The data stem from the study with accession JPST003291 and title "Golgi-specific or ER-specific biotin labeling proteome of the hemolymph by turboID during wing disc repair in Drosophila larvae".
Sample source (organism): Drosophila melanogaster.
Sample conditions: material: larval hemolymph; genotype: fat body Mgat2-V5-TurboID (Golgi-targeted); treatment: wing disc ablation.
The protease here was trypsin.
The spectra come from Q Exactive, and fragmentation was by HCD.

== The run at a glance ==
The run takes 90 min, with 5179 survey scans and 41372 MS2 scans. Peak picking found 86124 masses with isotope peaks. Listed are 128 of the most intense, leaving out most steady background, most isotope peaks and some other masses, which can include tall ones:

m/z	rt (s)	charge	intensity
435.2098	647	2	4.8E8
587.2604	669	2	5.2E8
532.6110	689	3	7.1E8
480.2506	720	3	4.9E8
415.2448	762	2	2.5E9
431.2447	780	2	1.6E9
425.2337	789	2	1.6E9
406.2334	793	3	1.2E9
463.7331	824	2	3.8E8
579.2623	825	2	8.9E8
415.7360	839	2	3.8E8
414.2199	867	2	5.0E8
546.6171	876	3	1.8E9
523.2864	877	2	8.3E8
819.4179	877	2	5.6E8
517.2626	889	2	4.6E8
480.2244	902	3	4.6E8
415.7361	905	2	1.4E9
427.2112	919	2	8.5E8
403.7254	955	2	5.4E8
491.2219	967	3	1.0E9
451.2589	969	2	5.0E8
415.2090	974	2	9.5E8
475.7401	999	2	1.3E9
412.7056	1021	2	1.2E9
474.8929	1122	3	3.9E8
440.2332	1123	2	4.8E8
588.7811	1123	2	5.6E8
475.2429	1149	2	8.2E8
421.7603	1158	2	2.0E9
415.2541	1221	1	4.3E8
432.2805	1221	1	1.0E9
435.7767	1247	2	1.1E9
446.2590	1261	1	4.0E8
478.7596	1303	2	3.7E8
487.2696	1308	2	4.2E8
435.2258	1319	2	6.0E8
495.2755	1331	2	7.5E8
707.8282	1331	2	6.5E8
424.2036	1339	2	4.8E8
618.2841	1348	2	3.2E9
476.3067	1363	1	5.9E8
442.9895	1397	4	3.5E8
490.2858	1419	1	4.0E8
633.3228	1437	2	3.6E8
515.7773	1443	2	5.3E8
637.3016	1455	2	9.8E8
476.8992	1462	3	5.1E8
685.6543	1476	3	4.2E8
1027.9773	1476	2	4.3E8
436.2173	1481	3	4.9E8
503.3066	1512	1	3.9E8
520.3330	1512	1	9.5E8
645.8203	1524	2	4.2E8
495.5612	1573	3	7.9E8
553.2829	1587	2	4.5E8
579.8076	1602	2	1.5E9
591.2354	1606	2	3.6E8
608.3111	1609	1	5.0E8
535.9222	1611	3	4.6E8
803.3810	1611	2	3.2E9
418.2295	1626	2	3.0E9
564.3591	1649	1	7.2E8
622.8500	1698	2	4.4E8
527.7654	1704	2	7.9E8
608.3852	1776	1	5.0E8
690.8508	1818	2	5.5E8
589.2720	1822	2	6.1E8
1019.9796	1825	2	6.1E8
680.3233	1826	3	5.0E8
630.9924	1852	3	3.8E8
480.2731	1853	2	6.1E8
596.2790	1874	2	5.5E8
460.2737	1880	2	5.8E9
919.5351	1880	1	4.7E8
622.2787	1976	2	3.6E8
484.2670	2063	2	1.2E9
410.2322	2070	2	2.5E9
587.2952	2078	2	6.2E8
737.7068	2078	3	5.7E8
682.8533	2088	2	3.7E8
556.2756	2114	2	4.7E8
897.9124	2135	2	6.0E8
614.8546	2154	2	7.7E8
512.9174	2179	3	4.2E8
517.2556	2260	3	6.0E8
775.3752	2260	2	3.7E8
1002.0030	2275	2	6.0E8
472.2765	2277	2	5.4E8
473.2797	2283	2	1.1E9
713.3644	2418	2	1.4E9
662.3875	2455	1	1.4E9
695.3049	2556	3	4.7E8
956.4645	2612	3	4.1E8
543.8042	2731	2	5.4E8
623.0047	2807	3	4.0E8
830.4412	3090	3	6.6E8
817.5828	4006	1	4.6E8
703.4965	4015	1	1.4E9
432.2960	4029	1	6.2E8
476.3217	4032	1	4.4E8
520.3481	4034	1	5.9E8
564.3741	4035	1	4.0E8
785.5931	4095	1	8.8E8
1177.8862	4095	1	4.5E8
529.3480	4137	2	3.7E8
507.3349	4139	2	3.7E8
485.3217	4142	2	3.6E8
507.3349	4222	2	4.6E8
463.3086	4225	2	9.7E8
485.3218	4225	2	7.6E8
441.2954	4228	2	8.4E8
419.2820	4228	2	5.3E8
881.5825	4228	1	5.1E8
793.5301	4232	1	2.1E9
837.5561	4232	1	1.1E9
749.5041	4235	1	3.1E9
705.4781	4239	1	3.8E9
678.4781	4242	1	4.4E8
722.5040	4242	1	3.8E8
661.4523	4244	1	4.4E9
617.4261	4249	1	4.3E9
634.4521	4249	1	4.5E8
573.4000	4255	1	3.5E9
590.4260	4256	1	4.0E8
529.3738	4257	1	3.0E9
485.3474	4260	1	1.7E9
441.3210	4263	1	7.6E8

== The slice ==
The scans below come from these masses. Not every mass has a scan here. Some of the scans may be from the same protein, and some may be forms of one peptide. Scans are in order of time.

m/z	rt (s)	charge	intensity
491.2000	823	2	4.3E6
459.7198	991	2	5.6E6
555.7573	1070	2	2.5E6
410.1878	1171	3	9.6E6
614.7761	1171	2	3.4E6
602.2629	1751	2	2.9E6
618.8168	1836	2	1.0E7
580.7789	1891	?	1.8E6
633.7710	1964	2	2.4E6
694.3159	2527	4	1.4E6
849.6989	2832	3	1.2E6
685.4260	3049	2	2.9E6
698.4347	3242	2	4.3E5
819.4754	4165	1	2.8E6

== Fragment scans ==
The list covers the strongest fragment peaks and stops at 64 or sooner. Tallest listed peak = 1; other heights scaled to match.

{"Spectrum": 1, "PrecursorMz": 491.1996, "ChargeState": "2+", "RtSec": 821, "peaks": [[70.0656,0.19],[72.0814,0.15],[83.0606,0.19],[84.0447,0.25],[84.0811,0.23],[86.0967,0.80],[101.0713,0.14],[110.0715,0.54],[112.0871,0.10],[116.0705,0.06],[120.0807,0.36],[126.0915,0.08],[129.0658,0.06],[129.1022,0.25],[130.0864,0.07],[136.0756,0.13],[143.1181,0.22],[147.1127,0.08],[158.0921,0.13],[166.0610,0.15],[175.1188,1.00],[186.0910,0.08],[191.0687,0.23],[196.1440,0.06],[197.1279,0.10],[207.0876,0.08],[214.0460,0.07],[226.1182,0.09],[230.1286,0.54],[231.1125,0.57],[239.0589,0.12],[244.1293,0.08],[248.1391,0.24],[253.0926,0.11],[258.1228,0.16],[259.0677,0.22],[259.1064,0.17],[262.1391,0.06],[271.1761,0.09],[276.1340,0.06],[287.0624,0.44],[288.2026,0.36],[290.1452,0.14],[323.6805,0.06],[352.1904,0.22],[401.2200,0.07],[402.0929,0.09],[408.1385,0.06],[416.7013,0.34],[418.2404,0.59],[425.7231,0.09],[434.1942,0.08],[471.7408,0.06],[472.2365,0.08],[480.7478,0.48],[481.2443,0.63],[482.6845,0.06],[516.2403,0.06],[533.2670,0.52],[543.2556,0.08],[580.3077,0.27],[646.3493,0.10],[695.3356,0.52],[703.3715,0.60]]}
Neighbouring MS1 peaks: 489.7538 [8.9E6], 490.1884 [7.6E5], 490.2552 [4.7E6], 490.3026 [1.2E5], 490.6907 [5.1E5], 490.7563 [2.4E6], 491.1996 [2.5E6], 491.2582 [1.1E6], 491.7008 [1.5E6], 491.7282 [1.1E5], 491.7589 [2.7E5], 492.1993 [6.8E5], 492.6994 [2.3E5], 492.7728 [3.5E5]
Marked peaks:
175.1188	y1 +R
288.2026	y2 +L
580.3077	y4 +YE
695.3356	y5 +D
416.7013	y6²⁺ +H
287.0624	b2 +C[+45.9877]H
402.0929	b3 +D
158.0921	y1-NH3
271.1761	y2-NH3
259.0677	a2
482.6845	p-NH3²⁺
408.1385	int(DYE)
84.0447	imm(E-H2O)
86.0967	imm(L/I)
110.0715	imm(H)
112.0871	imm(R-NH3)
136.0756	imm(Y)
Leading candidate: C[+45.9877]HDYELR, probability 0.90
Probably mixed in: QFGLDKDR [z=2] - b2 276.1340, y2 290.1452, y3 418.2404, y4 533.2670, y5 646.3493, y6 703.3715

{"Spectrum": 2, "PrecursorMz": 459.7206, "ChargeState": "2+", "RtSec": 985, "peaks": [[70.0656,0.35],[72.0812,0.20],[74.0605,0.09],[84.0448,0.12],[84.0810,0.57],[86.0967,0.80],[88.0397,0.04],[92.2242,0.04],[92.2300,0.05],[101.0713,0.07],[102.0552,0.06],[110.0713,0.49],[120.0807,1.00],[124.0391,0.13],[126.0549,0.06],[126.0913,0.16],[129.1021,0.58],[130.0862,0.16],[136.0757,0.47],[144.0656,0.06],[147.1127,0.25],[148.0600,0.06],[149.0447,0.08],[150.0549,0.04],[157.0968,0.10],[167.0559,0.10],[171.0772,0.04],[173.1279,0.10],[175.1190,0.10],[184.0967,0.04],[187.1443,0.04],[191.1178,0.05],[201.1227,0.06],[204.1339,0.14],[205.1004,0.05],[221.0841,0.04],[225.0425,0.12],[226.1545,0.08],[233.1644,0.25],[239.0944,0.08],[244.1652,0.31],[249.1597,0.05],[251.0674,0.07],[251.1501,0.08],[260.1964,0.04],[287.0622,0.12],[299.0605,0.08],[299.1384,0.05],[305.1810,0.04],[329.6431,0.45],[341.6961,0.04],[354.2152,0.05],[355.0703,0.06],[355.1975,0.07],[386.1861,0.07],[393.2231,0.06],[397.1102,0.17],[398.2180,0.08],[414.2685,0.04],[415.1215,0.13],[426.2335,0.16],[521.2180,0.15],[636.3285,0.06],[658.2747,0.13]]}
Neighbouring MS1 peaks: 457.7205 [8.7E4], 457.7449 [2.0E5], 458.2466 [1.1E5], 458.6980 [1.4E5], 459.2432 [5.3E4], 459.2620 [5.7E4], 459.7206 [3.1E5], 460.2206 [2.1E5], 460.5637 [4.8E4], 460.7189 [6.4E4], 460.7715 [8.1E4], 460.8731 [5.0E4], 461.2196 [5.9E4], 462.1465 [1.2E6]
Marked peaks:
147.1127	y1 +K
244.1652	y2 +P
521.2180	y4 +C[+45.9877]Q
658.2747	y5 +H
329.6431	y5²⁺
386.1861	y6²⁺ +L
398.2180	b3 +FLH
129.1021	y1-H2O
130.0862	y1-NH3
226.1545	y2-H2O
354.2152	y3-H2O
355.1975	y3-NH3
233.1644	a2
251.1501	int(LH)
287.0622	int(HC[+45.9877])
415.1215	int(HC[+45.9877]Q)
70.0656	imm(P)
84.0448	imm(Q-NH3)
84.0810	imm(K-NH3)
86.0967	imm(L/I)
101.0713	imm(Q)
110.0713	imm(H)
120.0807	imm(F)
Leading candidate: FLHC[+45.9877]QPK, probability 0.85

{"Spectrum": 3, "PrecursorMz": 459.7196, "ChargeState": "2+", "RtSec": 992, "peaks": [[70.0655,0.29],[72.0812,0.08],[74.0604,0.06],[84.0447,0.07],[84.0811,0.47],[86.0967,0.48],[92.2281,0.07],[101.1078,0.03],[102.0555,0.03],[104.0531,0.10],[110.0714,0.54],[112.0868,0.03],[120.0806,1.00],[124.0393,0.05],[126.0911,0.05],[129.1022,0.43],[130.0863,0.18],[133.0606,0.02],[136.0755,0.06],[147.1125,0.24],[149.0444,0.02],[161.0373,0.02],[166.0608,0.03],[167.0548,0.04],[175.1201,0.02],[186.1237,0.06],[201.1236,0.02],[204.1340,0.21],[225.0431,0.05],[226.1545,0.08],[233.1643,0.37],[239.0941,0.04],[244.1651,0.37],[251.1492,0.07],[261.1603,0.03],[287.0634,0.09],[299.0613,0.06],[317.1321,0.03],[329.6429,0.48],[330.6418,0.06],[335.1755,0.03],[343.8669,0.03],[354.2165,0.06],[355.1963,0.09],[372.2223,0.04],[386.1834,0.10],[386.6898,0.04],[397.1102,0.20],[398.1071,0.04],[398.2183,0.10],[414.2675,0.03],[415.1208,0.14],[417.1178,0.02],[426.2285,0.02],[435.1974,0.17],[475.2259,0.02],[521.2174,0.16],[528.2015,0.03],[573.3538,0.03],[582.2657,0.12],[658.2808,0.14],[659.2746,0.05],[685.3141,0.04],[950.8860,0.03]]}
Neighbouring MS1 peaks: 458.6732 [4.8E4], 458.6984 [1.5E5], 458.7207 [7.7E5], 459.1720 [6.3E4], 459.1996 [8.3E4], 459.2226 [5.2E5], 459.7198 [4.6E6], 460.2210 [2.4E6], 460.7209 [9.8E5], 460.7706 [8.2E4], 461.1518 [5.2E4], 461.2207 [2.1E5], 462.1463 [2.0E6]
Same precursor as scan 2 and at about the same time. Shared peaks include scan 2's b3, y1, y2, y4, y5, y5²⁺ and y6²⁺.
Marked peaks:
147.1125	y1 +K
244.1651	y2 +P
372.2223	y3 +Q
521.2174	y4 +C[+45.9877]
658.2808	y5 +H
329.6429	y5²⁺
386.1834	y6²⁺ +L
261.1603	b2 +FL
398.2183	b3 +H
129.1022	y1-H2O
130.0863	y1-NH3
226.1545	y2-H2O
355.1963	y3-NH3
233.1643	a2
251.1492	int(LH)
287.0634	int(HC[+45.9877])
415.1208	int(HC[+45.9877]Q)
528.2015	int(LHC[+45.9877]Q)
70.0655	imm(P)
84.0447	imm(Q-NH3)
84.0811	imm(K-NH3)
86.0967	imm(L/I)
101.1078	imm(K)
110.0714	imm(H)
120.0806	imm(F)
Leading candidate: FLHC[+45.9877]QPK, probability 0.90

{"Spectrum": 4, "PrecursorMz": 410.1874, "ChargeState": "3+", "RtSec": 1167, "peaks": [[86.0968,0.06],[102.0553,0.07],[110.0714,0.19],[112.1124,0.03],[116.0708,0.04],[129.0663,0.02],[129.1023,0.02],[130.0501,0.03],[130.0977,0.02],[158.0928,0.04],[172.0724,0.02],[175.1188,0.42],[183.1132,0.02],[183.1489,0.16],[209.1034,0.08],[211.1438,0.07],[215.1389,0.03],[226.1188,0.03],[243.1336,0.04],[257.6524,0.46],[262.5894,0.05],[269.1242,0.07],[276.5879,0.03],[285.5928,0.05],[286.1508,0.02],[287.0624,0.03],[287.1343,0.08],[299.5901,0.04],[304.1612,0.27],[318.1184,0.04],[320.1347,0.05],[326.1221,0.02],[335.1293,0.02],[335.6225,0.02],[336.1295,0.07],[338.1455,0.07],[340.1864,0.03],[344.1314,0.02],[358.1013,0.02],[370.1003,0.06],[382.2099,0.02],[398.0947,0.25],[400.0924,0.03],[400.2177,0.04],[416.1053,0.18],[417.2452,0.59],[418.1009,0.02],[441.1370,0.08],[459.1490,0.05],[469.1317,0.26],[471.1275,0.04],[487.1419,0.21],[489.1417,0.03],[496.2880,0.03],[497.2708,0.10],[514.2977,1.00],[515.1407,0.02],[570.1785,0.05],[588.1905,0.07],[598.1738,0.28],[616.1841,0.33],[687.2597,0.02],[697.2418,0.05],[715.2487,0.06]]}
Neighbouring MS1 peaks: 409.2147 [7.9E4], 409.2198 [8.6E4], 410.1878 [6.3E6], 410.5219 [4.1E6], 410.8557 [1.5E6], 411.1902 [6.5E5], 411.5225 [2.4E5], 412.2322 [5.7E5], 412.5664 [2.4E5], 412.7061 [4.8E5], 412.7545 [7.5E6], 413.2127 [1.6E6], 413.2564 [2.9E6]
Marked peaks:
175.1188	y1 +R
304.1612	y2 +E
417.2452	y3 +L
514.2977	y4 +P
257.6524	y4²⁺
416.1053	b3 +EC[+45.9877]H
487.1419	b4 +A
616.1841	b5 +E
715.2487	b6 +V
158.0928	y1-NH3
286.1508	y2-H2O
287.1343	y2-NH3
400.2177	y3-NH3
496.2880	y4-H2O
497.2708	y4-NH3
398.0947	b3-H2O
469.1317	b4-H2O
598.1738	b5-H2O
299.5901	b5-H2O²⁺
697.2418	b6-H2O
102.0553	a1
459.1490	a4
588.1905	a5
687.2597	a6
183.1489	int(PL-CO)
209.1034	int(HA)
211.1438	int(PL)
215.1389	int(LE-CO)
243.1336	int(LE)
287.0624	int(C[+45.9877]H)
320.1347	int(HAE-H2O)
338.1455	int(HAE)
340.1864	int(PLE)
358.1013	int(C[+45.9877]HA)
86.0968	imm(L/I)
110.0714	imm(H)
Leading candidate: EC[+45.9877]HAEVPLER, probability 0.90

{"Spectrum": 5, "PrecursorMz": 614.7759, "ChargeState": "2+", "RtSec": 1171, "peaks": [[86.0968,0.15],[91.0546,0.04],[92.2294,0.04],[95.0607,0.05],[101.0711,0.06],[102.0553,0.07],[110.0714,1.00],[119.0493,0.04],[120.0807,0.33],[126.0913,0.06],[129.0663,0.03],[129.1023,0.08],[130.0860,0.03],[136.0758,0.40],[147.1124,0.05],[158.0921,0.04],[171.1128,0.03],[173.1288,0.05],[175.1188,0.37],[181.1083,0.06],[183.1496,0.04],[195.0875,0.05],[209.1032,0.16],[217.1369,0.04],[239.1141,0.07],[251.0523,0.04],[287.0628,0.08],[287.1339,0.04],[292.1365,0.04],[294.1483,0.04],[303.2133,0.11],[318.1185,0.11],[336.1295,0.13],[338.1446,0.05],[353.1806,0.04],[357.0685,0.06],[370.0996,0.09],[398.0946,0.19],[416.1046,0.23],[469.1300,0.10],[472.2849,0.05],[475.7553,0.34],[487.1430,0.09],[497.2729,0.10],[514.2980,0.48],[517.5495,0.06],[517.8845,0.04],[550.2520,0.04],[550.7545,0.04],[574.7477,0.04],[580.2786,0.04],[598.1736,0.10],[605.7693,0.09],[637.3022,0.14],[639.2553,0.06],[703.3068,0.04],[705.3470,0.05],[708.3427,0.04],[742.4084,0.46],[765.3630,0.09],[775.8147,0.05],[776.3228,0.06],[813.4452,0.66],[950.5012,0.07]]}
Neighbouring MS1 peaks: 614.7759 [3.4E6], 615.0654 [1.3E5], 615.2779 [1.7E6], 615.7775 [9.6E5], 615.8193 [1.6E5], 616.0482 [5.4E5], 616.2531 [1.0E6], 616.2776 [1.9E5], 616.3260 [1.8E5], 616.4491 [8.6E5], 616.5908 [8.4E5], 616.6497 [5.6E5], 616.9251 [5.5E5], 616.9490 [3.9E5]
Same neutral mass as scan 4, at another charge and at about the same time. Shared peaks include scan 4's b3, b4, y1 and y4.
Marked peaks:
175.1188	y1 +R
514.2980	y4 +PLE
742.4084	y6 +EV
813.4452	y7 +A
950.5012	y8 +H
475.7553	y8²⁺
550.2520	y9²⁺ +C[+45.9877]
416.1046	b3 +EC[+45.9877]H
487.1430	b4 +A
158.0921	y1-NH3
287.1339	y2-NH3
497.2729	y4-NH3
398.0946	b3-H2O
469.1300	b4-H2O
598.1736	b5-H2O
102.0553	a1
251.0523	a2
605.7693	p-H2O²⁺
181.1083	int(HA-CO)
209.1032	int(HA)
287.0628	int(C[+45.9877]H)
338.1446	int(HAE)
86.0968	imm(L/I)
110.0714	imm(H)
550.7545	y9²⁺ M+1
Leading candidate: EC[+45.9877]HAEVPLER, probability 0.90

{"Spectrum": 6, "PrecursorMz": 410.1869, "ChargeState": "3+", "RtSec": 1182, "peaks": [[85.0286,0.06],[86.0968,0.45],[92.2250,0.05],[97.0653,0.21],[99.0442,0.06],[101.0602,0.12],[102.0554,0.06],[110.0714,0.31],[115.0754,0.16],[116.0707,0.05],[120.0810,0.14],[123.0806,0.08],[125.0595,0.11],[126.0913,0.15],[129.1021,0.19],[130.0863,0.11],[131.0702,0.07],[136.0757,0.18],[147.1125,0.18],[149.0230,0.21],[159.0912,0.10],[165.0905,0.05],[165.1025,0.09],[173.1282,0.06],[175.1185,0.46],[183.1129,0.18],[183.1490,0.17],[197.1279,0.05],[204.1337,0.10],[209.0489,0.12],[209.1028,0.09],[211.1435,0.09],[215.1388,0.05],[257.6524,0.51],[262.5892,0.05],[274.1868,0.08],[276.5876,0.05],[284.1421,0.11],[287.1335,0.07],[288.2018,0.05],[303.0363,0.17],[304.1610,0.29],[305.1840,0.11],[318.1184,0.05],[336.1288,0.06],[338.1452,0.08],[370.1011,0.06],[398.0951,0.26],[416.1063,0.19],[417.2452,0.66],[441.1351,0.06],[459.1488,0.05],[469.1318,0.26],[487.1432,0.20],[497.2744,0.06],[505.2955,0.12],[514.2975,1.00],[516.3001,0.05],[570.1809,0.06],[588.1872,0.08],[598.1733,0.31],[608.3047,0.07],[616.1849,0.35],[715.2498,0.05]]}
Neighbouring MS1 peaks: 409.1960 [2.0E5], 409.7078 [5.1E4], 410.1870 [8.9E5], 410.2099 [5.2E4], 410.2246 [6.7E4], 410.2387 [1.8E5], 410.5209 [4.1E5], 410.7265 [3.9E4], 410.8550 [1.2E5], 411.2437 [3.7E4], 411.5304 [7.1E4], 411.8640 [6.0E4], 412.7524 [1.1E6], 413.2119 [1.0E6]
Same precursor as scan 4 and at about the same time. The peaks in common include that scan's b4, b5, b6, y1, y2, y3, y4 and y4²⁺.
Marked peaks:
175.1185	y1 +R
304.1610	y2 +E
417.2452	y3 +L
514.2975	y4 +P
257.6524	y4²⁺
416.1063	b3 +EC[+45.9877]H
487.1432	b4 +A
616.1849	b5 +E
715.2498	b6 +V
287.1335	y2-NH3
497.2744	y4-NH3
398.0951	b3-H2O
469.1318	b4-H2O
598.1733	b5-H2O
102.0554	a1
459.1488	a4
588.1872	a5
183.1490	int(PL-CO)
197.1279	int(VP)
209.1028	int(HA)
211.1435	int(PL)
338.1452	int(HAE)
86.0968	imm(L/I)
110.0714	imm(H)
Leading candidate: EC[+45.9877]HAEVPLER, probability 0.90

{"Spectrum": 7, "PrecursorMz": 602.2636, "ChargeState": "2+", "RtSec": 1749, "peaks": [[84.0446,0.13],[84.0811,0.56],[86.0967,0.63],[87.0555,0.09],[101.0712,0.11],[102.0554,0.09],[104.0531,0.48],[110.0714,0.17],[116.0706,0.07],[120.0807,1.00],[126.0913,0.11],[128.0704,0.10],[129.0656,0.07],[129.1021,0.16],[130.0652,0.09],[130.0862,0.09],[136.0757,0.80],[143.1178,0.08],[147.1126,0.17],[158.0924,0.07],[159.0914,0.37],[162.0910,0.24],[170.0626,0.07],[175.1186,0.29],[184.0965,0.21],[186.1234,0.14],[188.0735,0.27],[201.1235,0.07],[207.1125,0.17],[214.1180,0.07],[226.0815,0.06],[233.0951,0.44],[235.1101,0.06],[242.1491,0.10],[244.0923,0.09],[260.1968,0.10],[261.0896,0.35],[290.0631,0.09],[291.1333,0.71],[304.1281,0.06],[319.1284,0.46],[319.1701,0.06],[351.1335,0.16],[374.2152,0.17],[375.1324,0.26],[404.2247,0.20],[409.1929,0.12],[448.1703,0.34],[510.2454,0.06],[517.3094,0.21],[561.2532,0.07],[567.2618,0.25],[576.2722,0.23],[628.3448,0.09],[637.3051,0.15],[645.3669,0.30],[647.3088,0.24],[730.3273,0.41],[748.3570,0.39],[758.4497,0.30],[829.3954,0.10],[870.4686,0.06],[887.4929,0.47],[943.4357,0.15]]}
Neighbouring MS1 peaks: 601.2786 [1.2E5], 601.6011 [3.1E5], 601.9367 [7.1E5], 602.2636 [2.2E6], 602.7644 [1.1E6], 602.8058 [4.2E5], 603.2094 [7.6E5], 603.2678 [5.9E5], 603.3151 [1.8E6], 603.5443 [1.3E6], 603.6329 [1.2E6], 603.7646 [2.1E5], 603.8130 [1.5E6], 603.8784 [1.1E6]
Marked peaks:
147.1126	y1 +K
260.1968	y2 +L
409.1929	y3 +C[+45.9877]
510.2454	y4 +T
567.2618	y5 +G
730.3273	y6 +Y
829.3954	y7 +V
943.4357	y8 +N
261.0896	b2 +ME
375.1324	b3 +N
129.1021	y1-H2O
130.0862	y1-NH3
233.0951	a2
84.0446	imm(E-H2O)
84.0811	imm(K-NH3)
86.0967	imm(L/I)
87.0555	imm(N)
102.0554	imm(E)
104.0531	imm(M)
136.0757	imm(Y)
Leading candidate: MENVYGTC[+45.9877]LK, probability 0.90

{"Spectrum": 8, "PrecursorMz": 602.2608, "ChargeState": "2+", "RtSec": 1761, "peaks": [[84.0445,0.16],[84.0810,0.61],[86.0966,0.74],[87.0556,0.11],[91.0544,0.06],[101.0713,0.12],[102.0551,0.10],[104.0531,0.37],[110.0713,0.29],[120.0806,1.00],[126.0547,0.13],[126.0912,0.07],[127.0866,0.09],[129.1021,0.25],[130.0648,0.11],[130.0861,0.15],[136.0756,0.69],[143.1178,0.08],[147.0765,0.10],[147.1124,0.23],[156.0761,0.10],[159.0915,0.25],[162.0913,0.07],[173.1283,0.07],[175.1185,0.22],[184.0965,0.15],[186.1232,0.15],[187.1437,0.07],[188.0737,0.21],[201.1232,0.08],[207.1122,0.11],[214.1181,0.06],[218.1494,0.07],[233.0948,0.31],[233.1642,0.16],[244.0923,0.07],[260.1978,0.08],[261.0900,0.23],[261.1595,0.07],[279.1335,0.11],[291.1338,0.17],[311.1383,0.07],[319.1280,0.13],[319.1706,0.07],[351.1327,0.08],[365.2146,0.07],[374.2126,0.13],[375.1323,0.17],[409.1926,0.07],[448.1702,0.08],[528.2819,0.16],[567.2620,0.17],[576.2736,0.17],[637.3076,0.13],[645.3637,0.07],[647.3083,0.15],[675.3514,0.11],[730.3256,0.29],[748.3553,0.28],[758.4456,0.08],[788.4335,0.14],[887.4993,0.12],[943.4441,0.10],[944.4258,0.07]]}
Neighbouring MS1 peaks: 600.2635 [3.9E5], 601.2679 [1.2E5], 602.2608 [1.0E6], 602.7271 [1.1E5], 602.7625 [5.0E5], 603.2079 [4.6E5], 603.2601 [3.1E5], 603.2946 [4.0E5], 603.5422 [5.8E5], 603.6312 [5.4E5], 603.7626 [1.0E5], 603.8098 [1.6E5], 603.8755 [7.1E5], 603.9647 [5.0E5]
Same precursor as scan 7 and at about the same time. Recurring here: scan 7's b2, b3, y1, y2, y3, y5, y6 and y8.
Marked peaks:
147.1124	y1 +K
260.1978	y2 +L
409.1926	y3 +C[+45.9877]
567.2620	y5 +GT
730.3256	y6 +Y
943.4441	y8 +NV
261.0900	b2 +ME
375.1323	b3 +N
129.1021	y1-H2O
130.0861	y1-NH3
233.0948	a2
84.0445	imm(E-H2O)
84.0810	imm(K-NH3)
86.0966	imm(L/I)
87.0556	imm(N)
102.0551	imm(E)
104.0531	imm(M)
136.0756	imm(Y)
Leading candidate: MENVYGTC[+45.9877]LK, probability 0.90

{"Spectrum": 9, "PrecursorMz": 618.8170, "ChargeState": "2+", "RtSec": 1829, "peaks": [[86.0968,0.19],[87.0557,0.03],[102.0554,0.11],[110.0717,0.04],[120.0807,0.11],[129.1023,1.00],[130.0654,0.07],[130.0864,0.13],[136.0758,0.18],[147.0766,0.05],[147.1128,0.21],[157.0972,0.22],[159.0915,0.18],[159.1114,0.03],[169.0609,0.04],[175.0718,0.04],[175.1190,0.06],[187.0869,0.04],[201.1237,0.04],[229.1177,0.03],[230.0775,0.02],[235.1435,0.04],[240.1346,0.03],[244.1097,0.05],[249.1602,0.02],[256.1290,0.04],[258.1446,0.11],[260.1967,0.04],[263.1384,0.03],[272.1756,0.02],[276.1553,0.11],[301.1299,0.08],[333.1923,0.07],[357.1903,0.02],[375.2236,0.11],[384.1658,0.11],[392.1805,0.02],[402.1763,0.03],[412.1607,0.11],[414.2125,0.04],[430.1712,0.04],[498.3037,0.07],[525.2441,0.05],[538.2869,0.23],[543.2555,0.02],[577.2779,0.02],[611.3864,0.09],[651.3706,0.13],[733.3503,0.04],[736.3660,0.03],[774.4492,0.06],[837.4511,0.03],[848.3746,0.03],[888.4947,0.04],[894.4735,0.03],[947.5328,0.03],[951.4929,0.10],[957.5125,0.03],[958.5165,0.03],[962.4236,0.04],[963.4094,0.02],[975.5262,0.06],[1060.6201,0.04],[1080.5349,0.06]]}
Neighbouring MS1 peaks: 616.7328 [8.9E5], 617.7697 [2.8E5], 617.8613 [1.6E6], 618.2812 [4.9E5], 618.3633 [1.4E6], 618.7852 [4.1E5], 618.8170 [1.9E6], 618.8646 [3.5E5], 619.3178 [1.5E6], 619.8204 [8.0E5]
Marked peaks:
147.1128	y1 +K
276.1553	y2 +E
375.2236	y3 +V
538.2869	y4 +Y
651.3706	y5 +I
837.4511	y6 +W
894.4735	y7 +G
951.4929	y8 +G
1080.5349	y9 +E
157.0972	b2 +GV
130.0864	y1-NH3
129.1023	a2
258.1446	a3
201.1237	int(VE-CO)
229.1177	int(VE)
235.1435	int(YV-CO)
244.1097	int(GW)
263.1384	int(YV)
301.1299	int(GGW)
357.1903	int(GWI)
392.1805	int(YVE)
414.2125	int(GGWI)
430.1712	int(EGGW)
86.0968	imm(L/I)
102.0554	imm(E)
136.0758	imm(Y)
159.0915	imm(W)
Leading candidate: GVEGGWIYVEK, probability 0.99
Probably mixed in: RILDIYNSLK [z=2] - y2 260.1967, b4 498.3037, b5 611.3864, b6 774.4492, b7 888.4947, b8 975.5262

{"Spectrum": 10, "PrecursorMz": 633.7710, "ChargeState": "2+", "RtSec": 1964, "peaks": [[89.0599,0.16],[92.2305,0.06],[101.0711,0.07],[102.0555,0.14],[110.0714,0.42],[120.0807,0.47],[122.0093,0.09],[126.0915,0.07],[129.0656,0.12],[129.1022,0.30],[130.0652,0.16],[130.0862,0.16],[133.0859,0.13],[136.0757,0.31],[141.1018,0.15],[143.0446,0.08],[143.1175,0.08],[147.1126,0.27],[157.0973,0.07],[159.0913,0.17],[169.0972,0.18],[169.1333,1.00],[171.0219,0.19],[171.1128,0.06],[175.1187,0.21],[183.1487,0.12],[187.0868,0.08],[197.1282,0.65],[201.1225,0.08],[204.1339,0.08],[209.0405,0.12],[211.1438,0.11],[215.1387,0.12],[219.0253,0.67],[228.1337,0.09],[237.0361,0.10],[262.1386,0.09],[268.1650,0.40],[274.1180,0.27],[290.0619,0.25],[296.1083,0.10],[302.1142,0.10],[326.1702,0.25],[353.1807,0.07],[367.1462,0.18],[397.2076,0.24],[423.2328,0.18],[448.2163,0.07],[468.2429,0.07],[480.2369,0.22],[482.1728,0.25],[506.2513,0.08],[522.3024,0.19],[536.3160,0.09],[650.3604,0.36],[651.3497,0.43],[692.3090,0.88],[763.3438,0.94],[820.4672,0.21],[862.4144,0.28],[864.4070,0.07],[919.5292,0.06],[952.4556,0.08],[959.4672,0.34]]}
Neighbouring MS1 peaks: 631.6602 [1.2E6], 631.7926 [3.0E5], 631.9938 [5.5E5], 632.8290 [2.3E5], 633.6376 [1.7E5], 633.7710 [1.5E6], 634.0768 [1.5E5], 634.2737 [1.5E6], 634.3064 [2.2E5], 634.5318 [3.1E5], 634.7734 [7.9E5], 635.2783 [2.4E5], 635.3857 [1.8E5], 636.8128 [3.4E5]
Marked peaks:
147.1126	y1 +K
296.1083	y2 +C[+45.9877]
367.1462	y3 +A
482.1728	y4 +D
692.3090	y6 +PI
763.3438	y7 +A
862.4144	y8 +V
959.4672	y9 +P
480.2369	y9²⁺
237.0361	b2 +C[+45.9877]S
129.1022	y1-H2O
130.0862	y1-NH3
219.0253	b2-H2O
290.0619	b3-H2O
122.0093	a1
209.0405	a2
268.1650	int(APV)
326.1702	int(PID)
397.2076	int(APID)
Leading candidate: C[+45.9877]SAPVAPIDAC[+45.9877]K, probability 0.90

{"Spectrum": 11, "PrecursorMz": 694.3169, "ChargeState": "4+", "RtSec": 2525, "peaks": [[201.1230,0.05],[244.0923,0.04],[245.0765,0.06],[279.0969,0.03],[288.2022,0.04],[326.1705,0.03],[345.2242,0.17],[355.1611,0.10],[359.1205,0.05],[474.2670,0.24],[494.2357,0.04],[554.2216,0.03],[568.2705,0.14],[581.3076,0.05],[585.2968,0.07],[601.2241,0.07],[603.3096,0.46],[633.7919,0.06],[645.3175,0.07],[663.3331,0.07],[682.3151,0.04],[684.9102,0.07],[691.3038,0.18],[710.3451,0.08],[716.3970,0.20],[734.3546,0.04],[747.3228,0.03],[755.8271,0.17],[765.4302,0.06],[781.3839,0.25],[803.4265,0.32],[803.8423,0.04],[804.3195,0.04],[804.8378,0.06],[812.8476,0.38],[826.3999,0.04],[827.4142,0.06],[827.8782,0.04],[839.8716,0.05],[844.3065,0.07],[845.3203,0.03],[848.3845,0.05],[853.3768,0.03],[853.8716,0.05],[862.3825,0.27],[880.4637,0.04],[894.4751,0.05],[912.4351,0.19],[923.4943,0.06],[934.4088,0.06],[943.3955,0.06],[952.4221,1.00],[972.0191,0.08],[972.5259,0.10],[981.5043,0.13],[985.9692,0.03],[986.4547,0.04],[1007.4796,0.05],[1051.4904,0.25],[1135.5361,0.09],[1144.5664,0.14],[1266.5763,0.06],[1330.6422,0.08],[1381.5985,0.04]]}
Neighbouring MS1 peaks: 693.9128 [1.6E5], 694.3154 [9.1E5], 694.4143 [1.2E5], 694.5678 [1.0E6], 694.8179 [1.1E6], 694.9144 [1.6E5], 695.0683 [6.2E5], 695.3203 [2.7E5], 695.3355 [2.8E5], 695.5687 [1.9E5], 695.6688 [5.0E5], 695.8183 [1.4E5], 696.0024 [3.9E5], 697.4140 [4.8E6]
Marked peaks:
288.2022	y2 +LR
345.2242	y3 +G
474.2670	y4 +E
603.3096	y5 +E
716.3970	y6 +L
803.4265	y7 +S
952.4221	y8 +C[+45.9877]
1051.4904	y9 +V
581.3076	b5
710.3451	b6 +E
781.3839	b7 +A
1007.4796	b9 +PE
1135.5361	b10 +Q
568.2705	b10²⁺
1266.5763	b11 +M
633.7919	b11²⁺
1381.5985	b12 +D
691.3038	b12²⁺
755.8271	b13²⁺ +E
812.8476	b14²⁺ +N
862.3825	b15²⁺ +V
585.2968	y5-H2O
934.4088	y8-H2O
326.1705	b3-NH3
803.8423	b14-H2O²⁺
853.3768	b15-H2O²⁺
853.8716	b15-NH3²⁺
201.1230	int(SL)
244.0923	int(EN)
245.0765	int(DE)
355.1611	int(PEQ)
359.1205	int(DEN)
601.2241	int(PEQMD)
Leading candidate: VKDTHEAPEQMDENVVC[+45.9877]SLEEGLR, probability 0.90

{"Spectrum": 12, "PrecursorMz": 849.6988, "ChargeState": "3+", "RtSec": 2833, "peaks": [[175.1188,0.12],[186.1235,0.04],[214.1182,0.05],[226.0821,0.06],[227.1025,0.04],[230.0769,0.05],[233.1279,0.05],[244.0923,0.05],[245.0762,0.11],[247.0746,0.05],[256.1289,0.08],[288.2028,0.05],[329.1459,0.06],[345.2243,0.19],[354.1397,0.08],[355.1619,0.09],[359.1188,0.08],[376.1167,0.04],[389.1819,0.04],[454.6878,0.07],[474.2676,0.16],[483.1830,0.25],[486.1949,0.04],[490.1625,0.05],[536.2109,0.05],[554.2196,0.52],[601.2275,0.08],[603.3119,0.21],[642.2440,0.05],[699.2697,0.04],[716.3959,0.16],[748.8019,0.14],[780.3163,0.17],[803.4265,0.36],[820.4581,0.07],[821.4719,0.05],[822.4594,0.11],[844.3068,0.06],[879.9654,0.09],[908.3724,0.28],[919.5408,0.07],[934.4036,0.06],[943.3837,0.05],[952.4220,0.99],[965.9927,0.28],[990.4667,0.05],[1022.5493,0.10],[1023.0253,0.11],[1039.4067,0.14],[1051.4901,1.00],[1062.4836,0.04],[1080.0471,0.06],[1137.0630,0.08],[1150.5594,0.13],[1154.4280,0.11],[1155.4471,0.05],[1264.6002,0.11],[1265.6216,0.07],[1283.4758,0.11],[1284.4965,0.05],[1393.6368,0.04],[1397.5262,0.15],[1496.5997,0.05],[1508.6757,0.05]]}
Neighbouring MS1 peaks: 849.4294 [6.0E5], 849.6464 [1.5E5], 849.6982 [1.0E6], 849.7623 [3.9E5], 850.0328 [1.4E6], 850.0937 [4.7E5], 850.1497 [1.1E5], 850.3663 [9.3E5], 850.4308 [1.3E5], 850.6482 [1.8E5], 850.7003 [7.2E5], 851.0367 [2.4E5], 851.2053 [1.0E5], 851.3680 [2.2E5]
Against scan 11, the neutral mass is about 227.16 Da lighter. The peaks in common include scan 11's y2, y3, y4, y5, y6, y7, y8 and y9. Shifted by that mass: scan 11's b5 to 354.1397 (b3 here), b6 to 483.1830 (b4 here), b7 to 554.2196 (b5 here), b9 to 780.3163 (b7 here), b10 to 908.3724 (b8 here).
Marked peaks:
175.1188	y1 +R
288.2028	y2 +L
345.2243	y3 +G
474.2676	y4 +E
603.3119	y5 +E
716.3959	y6 +L
803.4265	y7 +S
952.4220	y8 +C[+45.9877]
1051.4901	y9 +V
1150.5594	y10 +V
1264.6002	y11 +N
1393.6368	y12 +E
1508.6757	y13 +D
354.1397	b3 +DTH
483.1830	b4 +E
554.2196	b5 +A
780.3163	b7 +PE
908.3724	b8 +Q
454.6878	b8²⁺
1039.4067	b9 +M
1154.4280	b10 +D
1283.4758	b11 +E
642.2440	b11²⁺
1397.5262	b12 +N
699.2697	b12²⁺
1496.5997	b13 +V
748.8019	b13²⁺
934.4036	y8-H2O
536.2109	b5-H2O
186.1235	int(NV-CO)
214.1182	int(NV)
226.0821	int(EN-H2O)
227.1025	int(PE)
244.0923	int(EN)
245.0762	int(DE)
247.0746	int(MD)
355.1619	int(PEQ)
359.1188	int(DEN)
376.1167	int(MDE)
490.1625	int(MDEN)
601.2275	int(PEQMD)
Leading candidate: DTHEAPEQMDENVVC[+45.9877]SLEEGLR, probability 0.90

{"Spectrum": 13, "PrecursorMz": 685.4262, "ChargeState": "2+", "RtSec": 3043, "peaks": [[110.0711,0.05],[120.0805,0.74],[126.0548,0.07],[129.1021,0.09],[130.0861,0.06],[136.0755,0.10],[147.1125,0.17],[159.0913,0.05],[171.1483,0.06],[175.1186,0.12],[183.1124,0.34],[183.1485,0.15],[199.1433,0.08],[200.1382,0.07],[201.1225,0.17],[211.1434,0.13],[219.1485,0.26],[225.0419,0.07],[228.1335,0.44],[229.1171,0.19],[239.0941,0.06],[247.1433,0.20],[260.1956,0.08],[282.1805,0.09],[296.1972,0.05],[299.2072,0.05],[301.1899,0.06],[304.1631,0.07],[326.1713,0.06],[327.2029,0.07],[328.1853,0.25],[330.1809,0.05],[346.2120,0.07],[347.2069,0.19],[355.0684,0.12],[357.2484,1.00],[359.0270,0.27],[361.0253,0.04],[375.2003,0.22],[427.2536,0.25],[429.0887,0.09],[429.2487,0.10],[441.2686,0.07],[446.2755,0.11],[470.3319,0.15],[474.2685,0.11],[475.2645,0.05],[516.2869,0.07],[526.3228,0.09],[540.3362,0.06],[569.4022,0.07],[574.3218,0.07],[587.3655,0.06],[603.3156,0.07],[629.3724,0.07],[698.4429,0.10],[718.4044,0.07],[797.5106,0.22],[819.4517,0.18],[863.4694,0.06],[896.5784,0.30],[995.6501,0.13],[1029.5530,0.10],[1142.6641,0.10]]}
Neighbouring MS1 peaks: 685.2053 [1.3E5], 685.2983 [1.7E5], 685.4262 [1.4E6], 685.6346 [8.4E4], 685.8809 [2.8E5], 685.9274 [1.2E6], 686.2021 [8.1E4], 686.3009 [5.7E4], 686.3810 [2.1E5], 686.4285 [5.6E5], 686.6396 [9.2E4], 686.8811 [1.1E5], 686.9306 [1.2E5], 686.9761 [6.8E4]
Marked peaks:
147.1125	y1 +K
260.1956	y2 +L
357.2484	y3 +P
470.3319	y4 +I
569.4022	y5 +V
698.4429	y6 +E
797.5106	y7 +V
896.5784	y8 +V
995.6501	y9 +V
228.1335	b3 +AGV
375.2003	b4 +F
474.2685	b5 +V
129.1021	y1-H2O
130.0861	y1-NH3
200.1382	a3
347.2069	a4
446.2755	a5
171.1483	int(VV-CO)
183.1485	int(IP-CO)
199.1433	int(VV)
201.1225	int(VE-CO)
211.1434	int(IP)
219.1485	int(VF-CO)
229.1171	int(VE)
247.1433	int(VF)
304.1631	int(GVF)
328.1853	int(VVE)
346.2120	int(VFV)
427.2536	int(VVVE)
441.2686	int(VEVI)
120.0805	imm(F)
Leading candidate: AGVFVVVEVIPLK, probability 0.99

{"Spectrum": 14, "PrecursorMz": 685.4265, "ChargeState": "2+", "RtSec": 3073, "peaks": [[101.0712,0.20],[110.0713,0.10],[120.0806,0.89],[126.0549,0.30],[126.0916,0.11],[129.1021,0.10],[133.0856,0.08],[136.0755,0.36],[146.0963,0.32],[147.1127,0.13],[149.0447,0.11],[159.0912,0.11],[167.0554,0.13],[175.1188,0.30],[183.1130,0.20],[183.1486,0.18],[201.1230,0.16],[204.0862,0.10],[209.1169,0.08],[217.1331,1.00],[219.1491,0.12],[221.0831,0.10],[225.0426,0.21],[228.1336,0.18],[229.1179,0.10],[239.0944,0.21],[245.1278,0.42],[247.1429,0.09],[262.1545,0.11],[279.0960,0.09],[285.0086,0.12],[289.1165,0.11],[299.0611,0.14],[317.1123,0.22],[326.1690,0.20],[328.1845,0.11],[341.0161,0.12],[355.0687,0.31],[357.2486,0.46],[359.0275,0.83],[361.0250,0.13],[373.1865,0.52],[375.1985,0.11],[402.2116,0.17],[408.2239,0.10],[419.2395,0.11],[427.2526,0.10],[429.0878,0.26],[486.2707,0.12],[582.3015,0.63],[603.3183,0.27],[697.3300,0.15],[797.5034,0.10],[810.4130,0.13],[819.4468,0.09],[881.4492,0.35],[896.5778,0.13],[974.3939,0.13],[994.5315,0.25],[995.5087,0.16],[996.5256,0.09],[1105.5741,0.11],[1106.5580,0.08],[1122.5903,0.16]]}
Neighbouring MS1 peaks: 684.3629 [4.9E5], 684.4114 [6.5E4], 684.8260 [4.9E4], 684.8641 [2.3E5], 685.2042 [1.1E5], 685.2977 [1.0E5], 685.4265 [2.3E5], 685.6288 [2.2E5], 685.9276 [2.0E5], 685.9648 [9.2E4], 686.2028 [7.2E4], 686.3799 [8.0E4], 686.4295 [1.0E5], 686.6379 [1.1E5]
Same precursor as scan 13 and at about the same time. Recurring here: that scan's b3, b4, y1, y3, y7 and y8.
Marked peaks:
147.1127	y1 +K
357.2486	y3 +PL
797.5034	y7
896.5778	y8 +V
228.1336	b3 +AGV
375.1985	b4 +F
129.1021	y1-H2O
101.0712	a2
120.0806	imm(F)
Leading candidate: AGVFVVVEVIPLK, probability 0.99

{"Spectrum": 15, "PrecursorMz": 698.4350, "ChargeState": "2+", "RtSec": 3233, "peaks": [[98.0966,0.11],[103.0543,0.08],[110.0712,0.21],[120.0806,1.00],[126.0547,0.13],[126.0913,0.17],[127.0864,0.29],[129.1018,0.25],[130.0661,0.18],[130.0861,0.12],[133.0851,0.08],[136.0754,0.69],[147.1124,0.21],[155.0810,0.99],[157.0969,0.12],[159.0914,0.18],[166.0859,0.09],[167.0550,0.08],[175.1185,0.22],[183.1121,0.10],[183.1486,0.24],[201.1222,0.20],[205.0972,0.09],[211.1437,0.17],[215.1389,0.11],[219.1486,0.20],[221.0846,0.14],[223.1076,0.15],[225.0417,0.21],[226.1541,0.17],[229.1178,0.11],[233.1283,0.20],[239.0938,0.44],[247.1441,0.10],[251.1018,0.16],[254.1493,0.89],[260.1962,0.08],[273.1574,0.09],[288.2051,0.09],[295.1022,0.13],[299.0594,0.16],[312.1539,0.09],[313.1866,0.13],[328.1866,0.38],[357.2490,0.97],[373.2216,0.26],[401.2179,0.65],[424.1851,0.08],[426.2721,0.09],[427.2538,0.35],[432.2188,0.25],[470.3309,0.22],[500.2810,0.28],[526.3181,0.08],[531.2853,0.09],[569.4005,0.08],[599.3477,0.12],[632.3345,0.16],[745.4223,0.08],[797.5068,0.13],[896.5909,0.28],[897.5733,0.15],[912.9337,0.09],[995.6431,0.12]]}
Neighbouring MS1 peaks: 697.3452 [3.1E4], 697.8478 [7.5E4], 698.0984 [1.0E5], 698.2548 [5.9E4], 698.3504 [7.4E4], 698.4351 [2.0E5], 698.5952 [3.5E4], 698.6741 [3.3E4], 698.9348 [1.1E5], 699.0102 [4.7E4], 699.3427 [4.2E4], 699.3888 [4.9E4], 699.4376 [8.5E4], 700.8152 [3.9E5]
Relative to scan 14, the neutral mass is about 26.02 Da heavier. Shared peaks include that scan's y1, y3 and y7. Shifted by that mass: scan 14's b3 to 254.1493, b4 to 401.2179.
Marked peaks:
147.1124	y1 +K
260.1962	y2 +L
357.2490	y3 +P
470.3309	y4 +I
569.4005	y5 +V
797.5068	y7 +VE
995.6431	y9 +VV
155.0810	b2 +[Delta:H(2)C(2)]-AG
254.1493	b3 +V
401.2179	b4 +F
500.2810	b5 +V
599.3477	b6 +V
129.1018	y1-H2O
130.0861	y1-NH3
127.0864	a2
226.1541	a3
373.2216	a4
157.0969	int(GV)
183.1486	int(IP-CO)
201.1222	int(VE-CO)
211.1437	int(IP)
219.1486	int(VF-CO)
229.1178	int(VE)
247.1441	int(VF)
328.1866	int(VVE)
427.2538	int(VVVE)
120.0806	imm(F)
Leading candidate: [Delta:H(2)C(2)]-AGVFVVVEVIPLK, probability 0.90

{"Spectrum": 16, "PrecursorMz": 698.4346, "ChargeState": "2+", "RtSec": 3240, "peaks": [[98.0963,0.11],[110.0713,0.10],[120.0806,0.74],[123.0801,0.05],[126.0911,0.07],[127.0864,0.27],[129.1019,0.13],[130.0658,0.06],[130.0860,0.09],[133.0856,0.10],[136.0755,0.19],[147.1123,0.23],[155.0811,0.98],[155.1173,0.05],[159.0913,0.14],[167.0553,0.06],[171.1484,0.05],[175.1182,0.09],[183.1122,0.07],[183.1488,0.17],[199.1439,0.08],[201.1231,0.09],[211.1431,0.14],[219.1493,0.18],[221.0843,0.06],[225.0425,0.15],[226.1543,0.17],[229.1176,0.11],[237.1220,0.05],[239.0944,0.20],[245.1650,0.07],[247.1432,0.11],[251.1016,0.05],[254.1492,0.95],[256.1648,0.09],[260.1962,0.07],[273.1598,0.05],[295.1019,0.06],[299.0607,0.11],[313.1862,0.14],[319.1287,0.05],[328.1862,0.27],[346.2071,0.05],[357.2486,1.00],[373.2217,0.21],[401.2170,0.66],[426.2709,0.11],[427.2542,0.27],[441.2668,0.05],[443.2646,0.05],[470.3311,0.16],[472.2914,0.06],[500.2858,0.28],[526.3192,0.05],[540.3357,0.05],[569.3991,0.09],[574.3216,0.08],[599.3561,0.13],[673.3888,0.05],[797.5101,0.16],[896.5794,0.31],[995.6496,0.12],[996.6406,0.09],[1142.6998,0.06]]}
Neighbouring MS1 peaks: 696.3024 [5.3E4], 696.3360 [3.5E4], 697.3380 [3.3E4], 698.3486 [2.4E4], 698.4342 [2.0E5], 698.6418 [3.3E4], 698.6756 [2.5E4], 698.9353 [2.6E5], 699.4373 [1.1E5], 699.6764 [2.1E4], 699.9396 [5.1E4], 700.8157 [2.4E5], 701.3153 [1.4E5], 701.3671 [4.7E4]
The same precursor as scan 15 and at about the same time. Shared peaks include scan 15's b6, y1, y2, y3, y4, y5, y7 and y9.
Marked peaks:
147.1123	y1 +K
260.1962	y2 +L
357.2486	y3 +P
470.3311	y4 +I
569.3991	y5 +V
797.5101	y7 +VE
896.5794	y8 +V
995.6496	y9 +V
155.0811	b2 +[Delta:H(2)C(2)]-AG
254.1492	b3 +V
401.2170	b4 +F
500.2858	b5 +V
599.3561	b6 +V
129.1019	y1-H2O
130.0860	y1-NH3
127.0864	a2
226.1543	a3
373.2217	a4
472.2914	a5
171.1484	int(VV-CO)
183.1488	int(IP-CO)
199.1439	int(VV)
201.1231	int(VE-CO)
211.1431	int(IP)
219.1493	int(VF-CO)
229.1176	int(VE)
247.1432	int(VF)
328.1862	int(VVE)
427.2542	int(VVVE)
441.2668	int(VEVI)
120.0806	imm(F)
Leading candidate: [Delta:H(2)C(2)]-AGVFVVVEVIPLK, probability 0.90

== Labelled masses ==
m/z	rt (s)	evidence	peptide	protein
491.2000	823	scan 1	C[+45.9877]HDYELR	Hml
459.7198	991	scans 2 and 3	FLHC[+45.9877]QPK	Hml
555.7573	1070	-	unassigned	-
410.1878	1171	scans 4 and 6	EC[+45.9877]HAEVPLER	Hml
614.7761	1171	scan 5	EC[+45.9877]HAEVPLER	Hml
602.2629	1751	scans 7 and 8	MENVYGTC[+45.9877]LK	Hml
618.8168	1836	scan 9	GVEGGWIYVEK	Hml
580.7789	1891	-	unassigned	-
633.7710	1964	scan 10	C[+45.9877]SAPVAPIDAC[+45.9877]K	Hml
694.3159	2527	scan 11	VKDTHEAPEQMDENVVC[+45.9877]SLEEGLR	Hml
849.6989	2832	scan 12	DTHEAPEQMDENVVC[+45.9877]SLEEGLR	Hml
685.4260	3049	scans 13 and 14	AGVFVVVEVIPLK	Hml
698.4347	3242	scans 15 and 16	[Delta:H(2)C(2)]-AGVFVVVEVIPLK	Hml
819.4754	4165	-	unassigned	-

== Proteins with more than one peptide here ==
- Scans 1, 2, 3, 4, 5, 6, 7, 8, 9, 10, 11, 12, 13, 14, 15 and 16: 9 peptides of Hemolectin, isoform A (Hml, Q9VU94). These scans cover residues 1444-1456, 1518-1529, 1552-1561, 1781-1790, 1800-1823, 1828-1834 and 1877-1894 of its 3843 residues.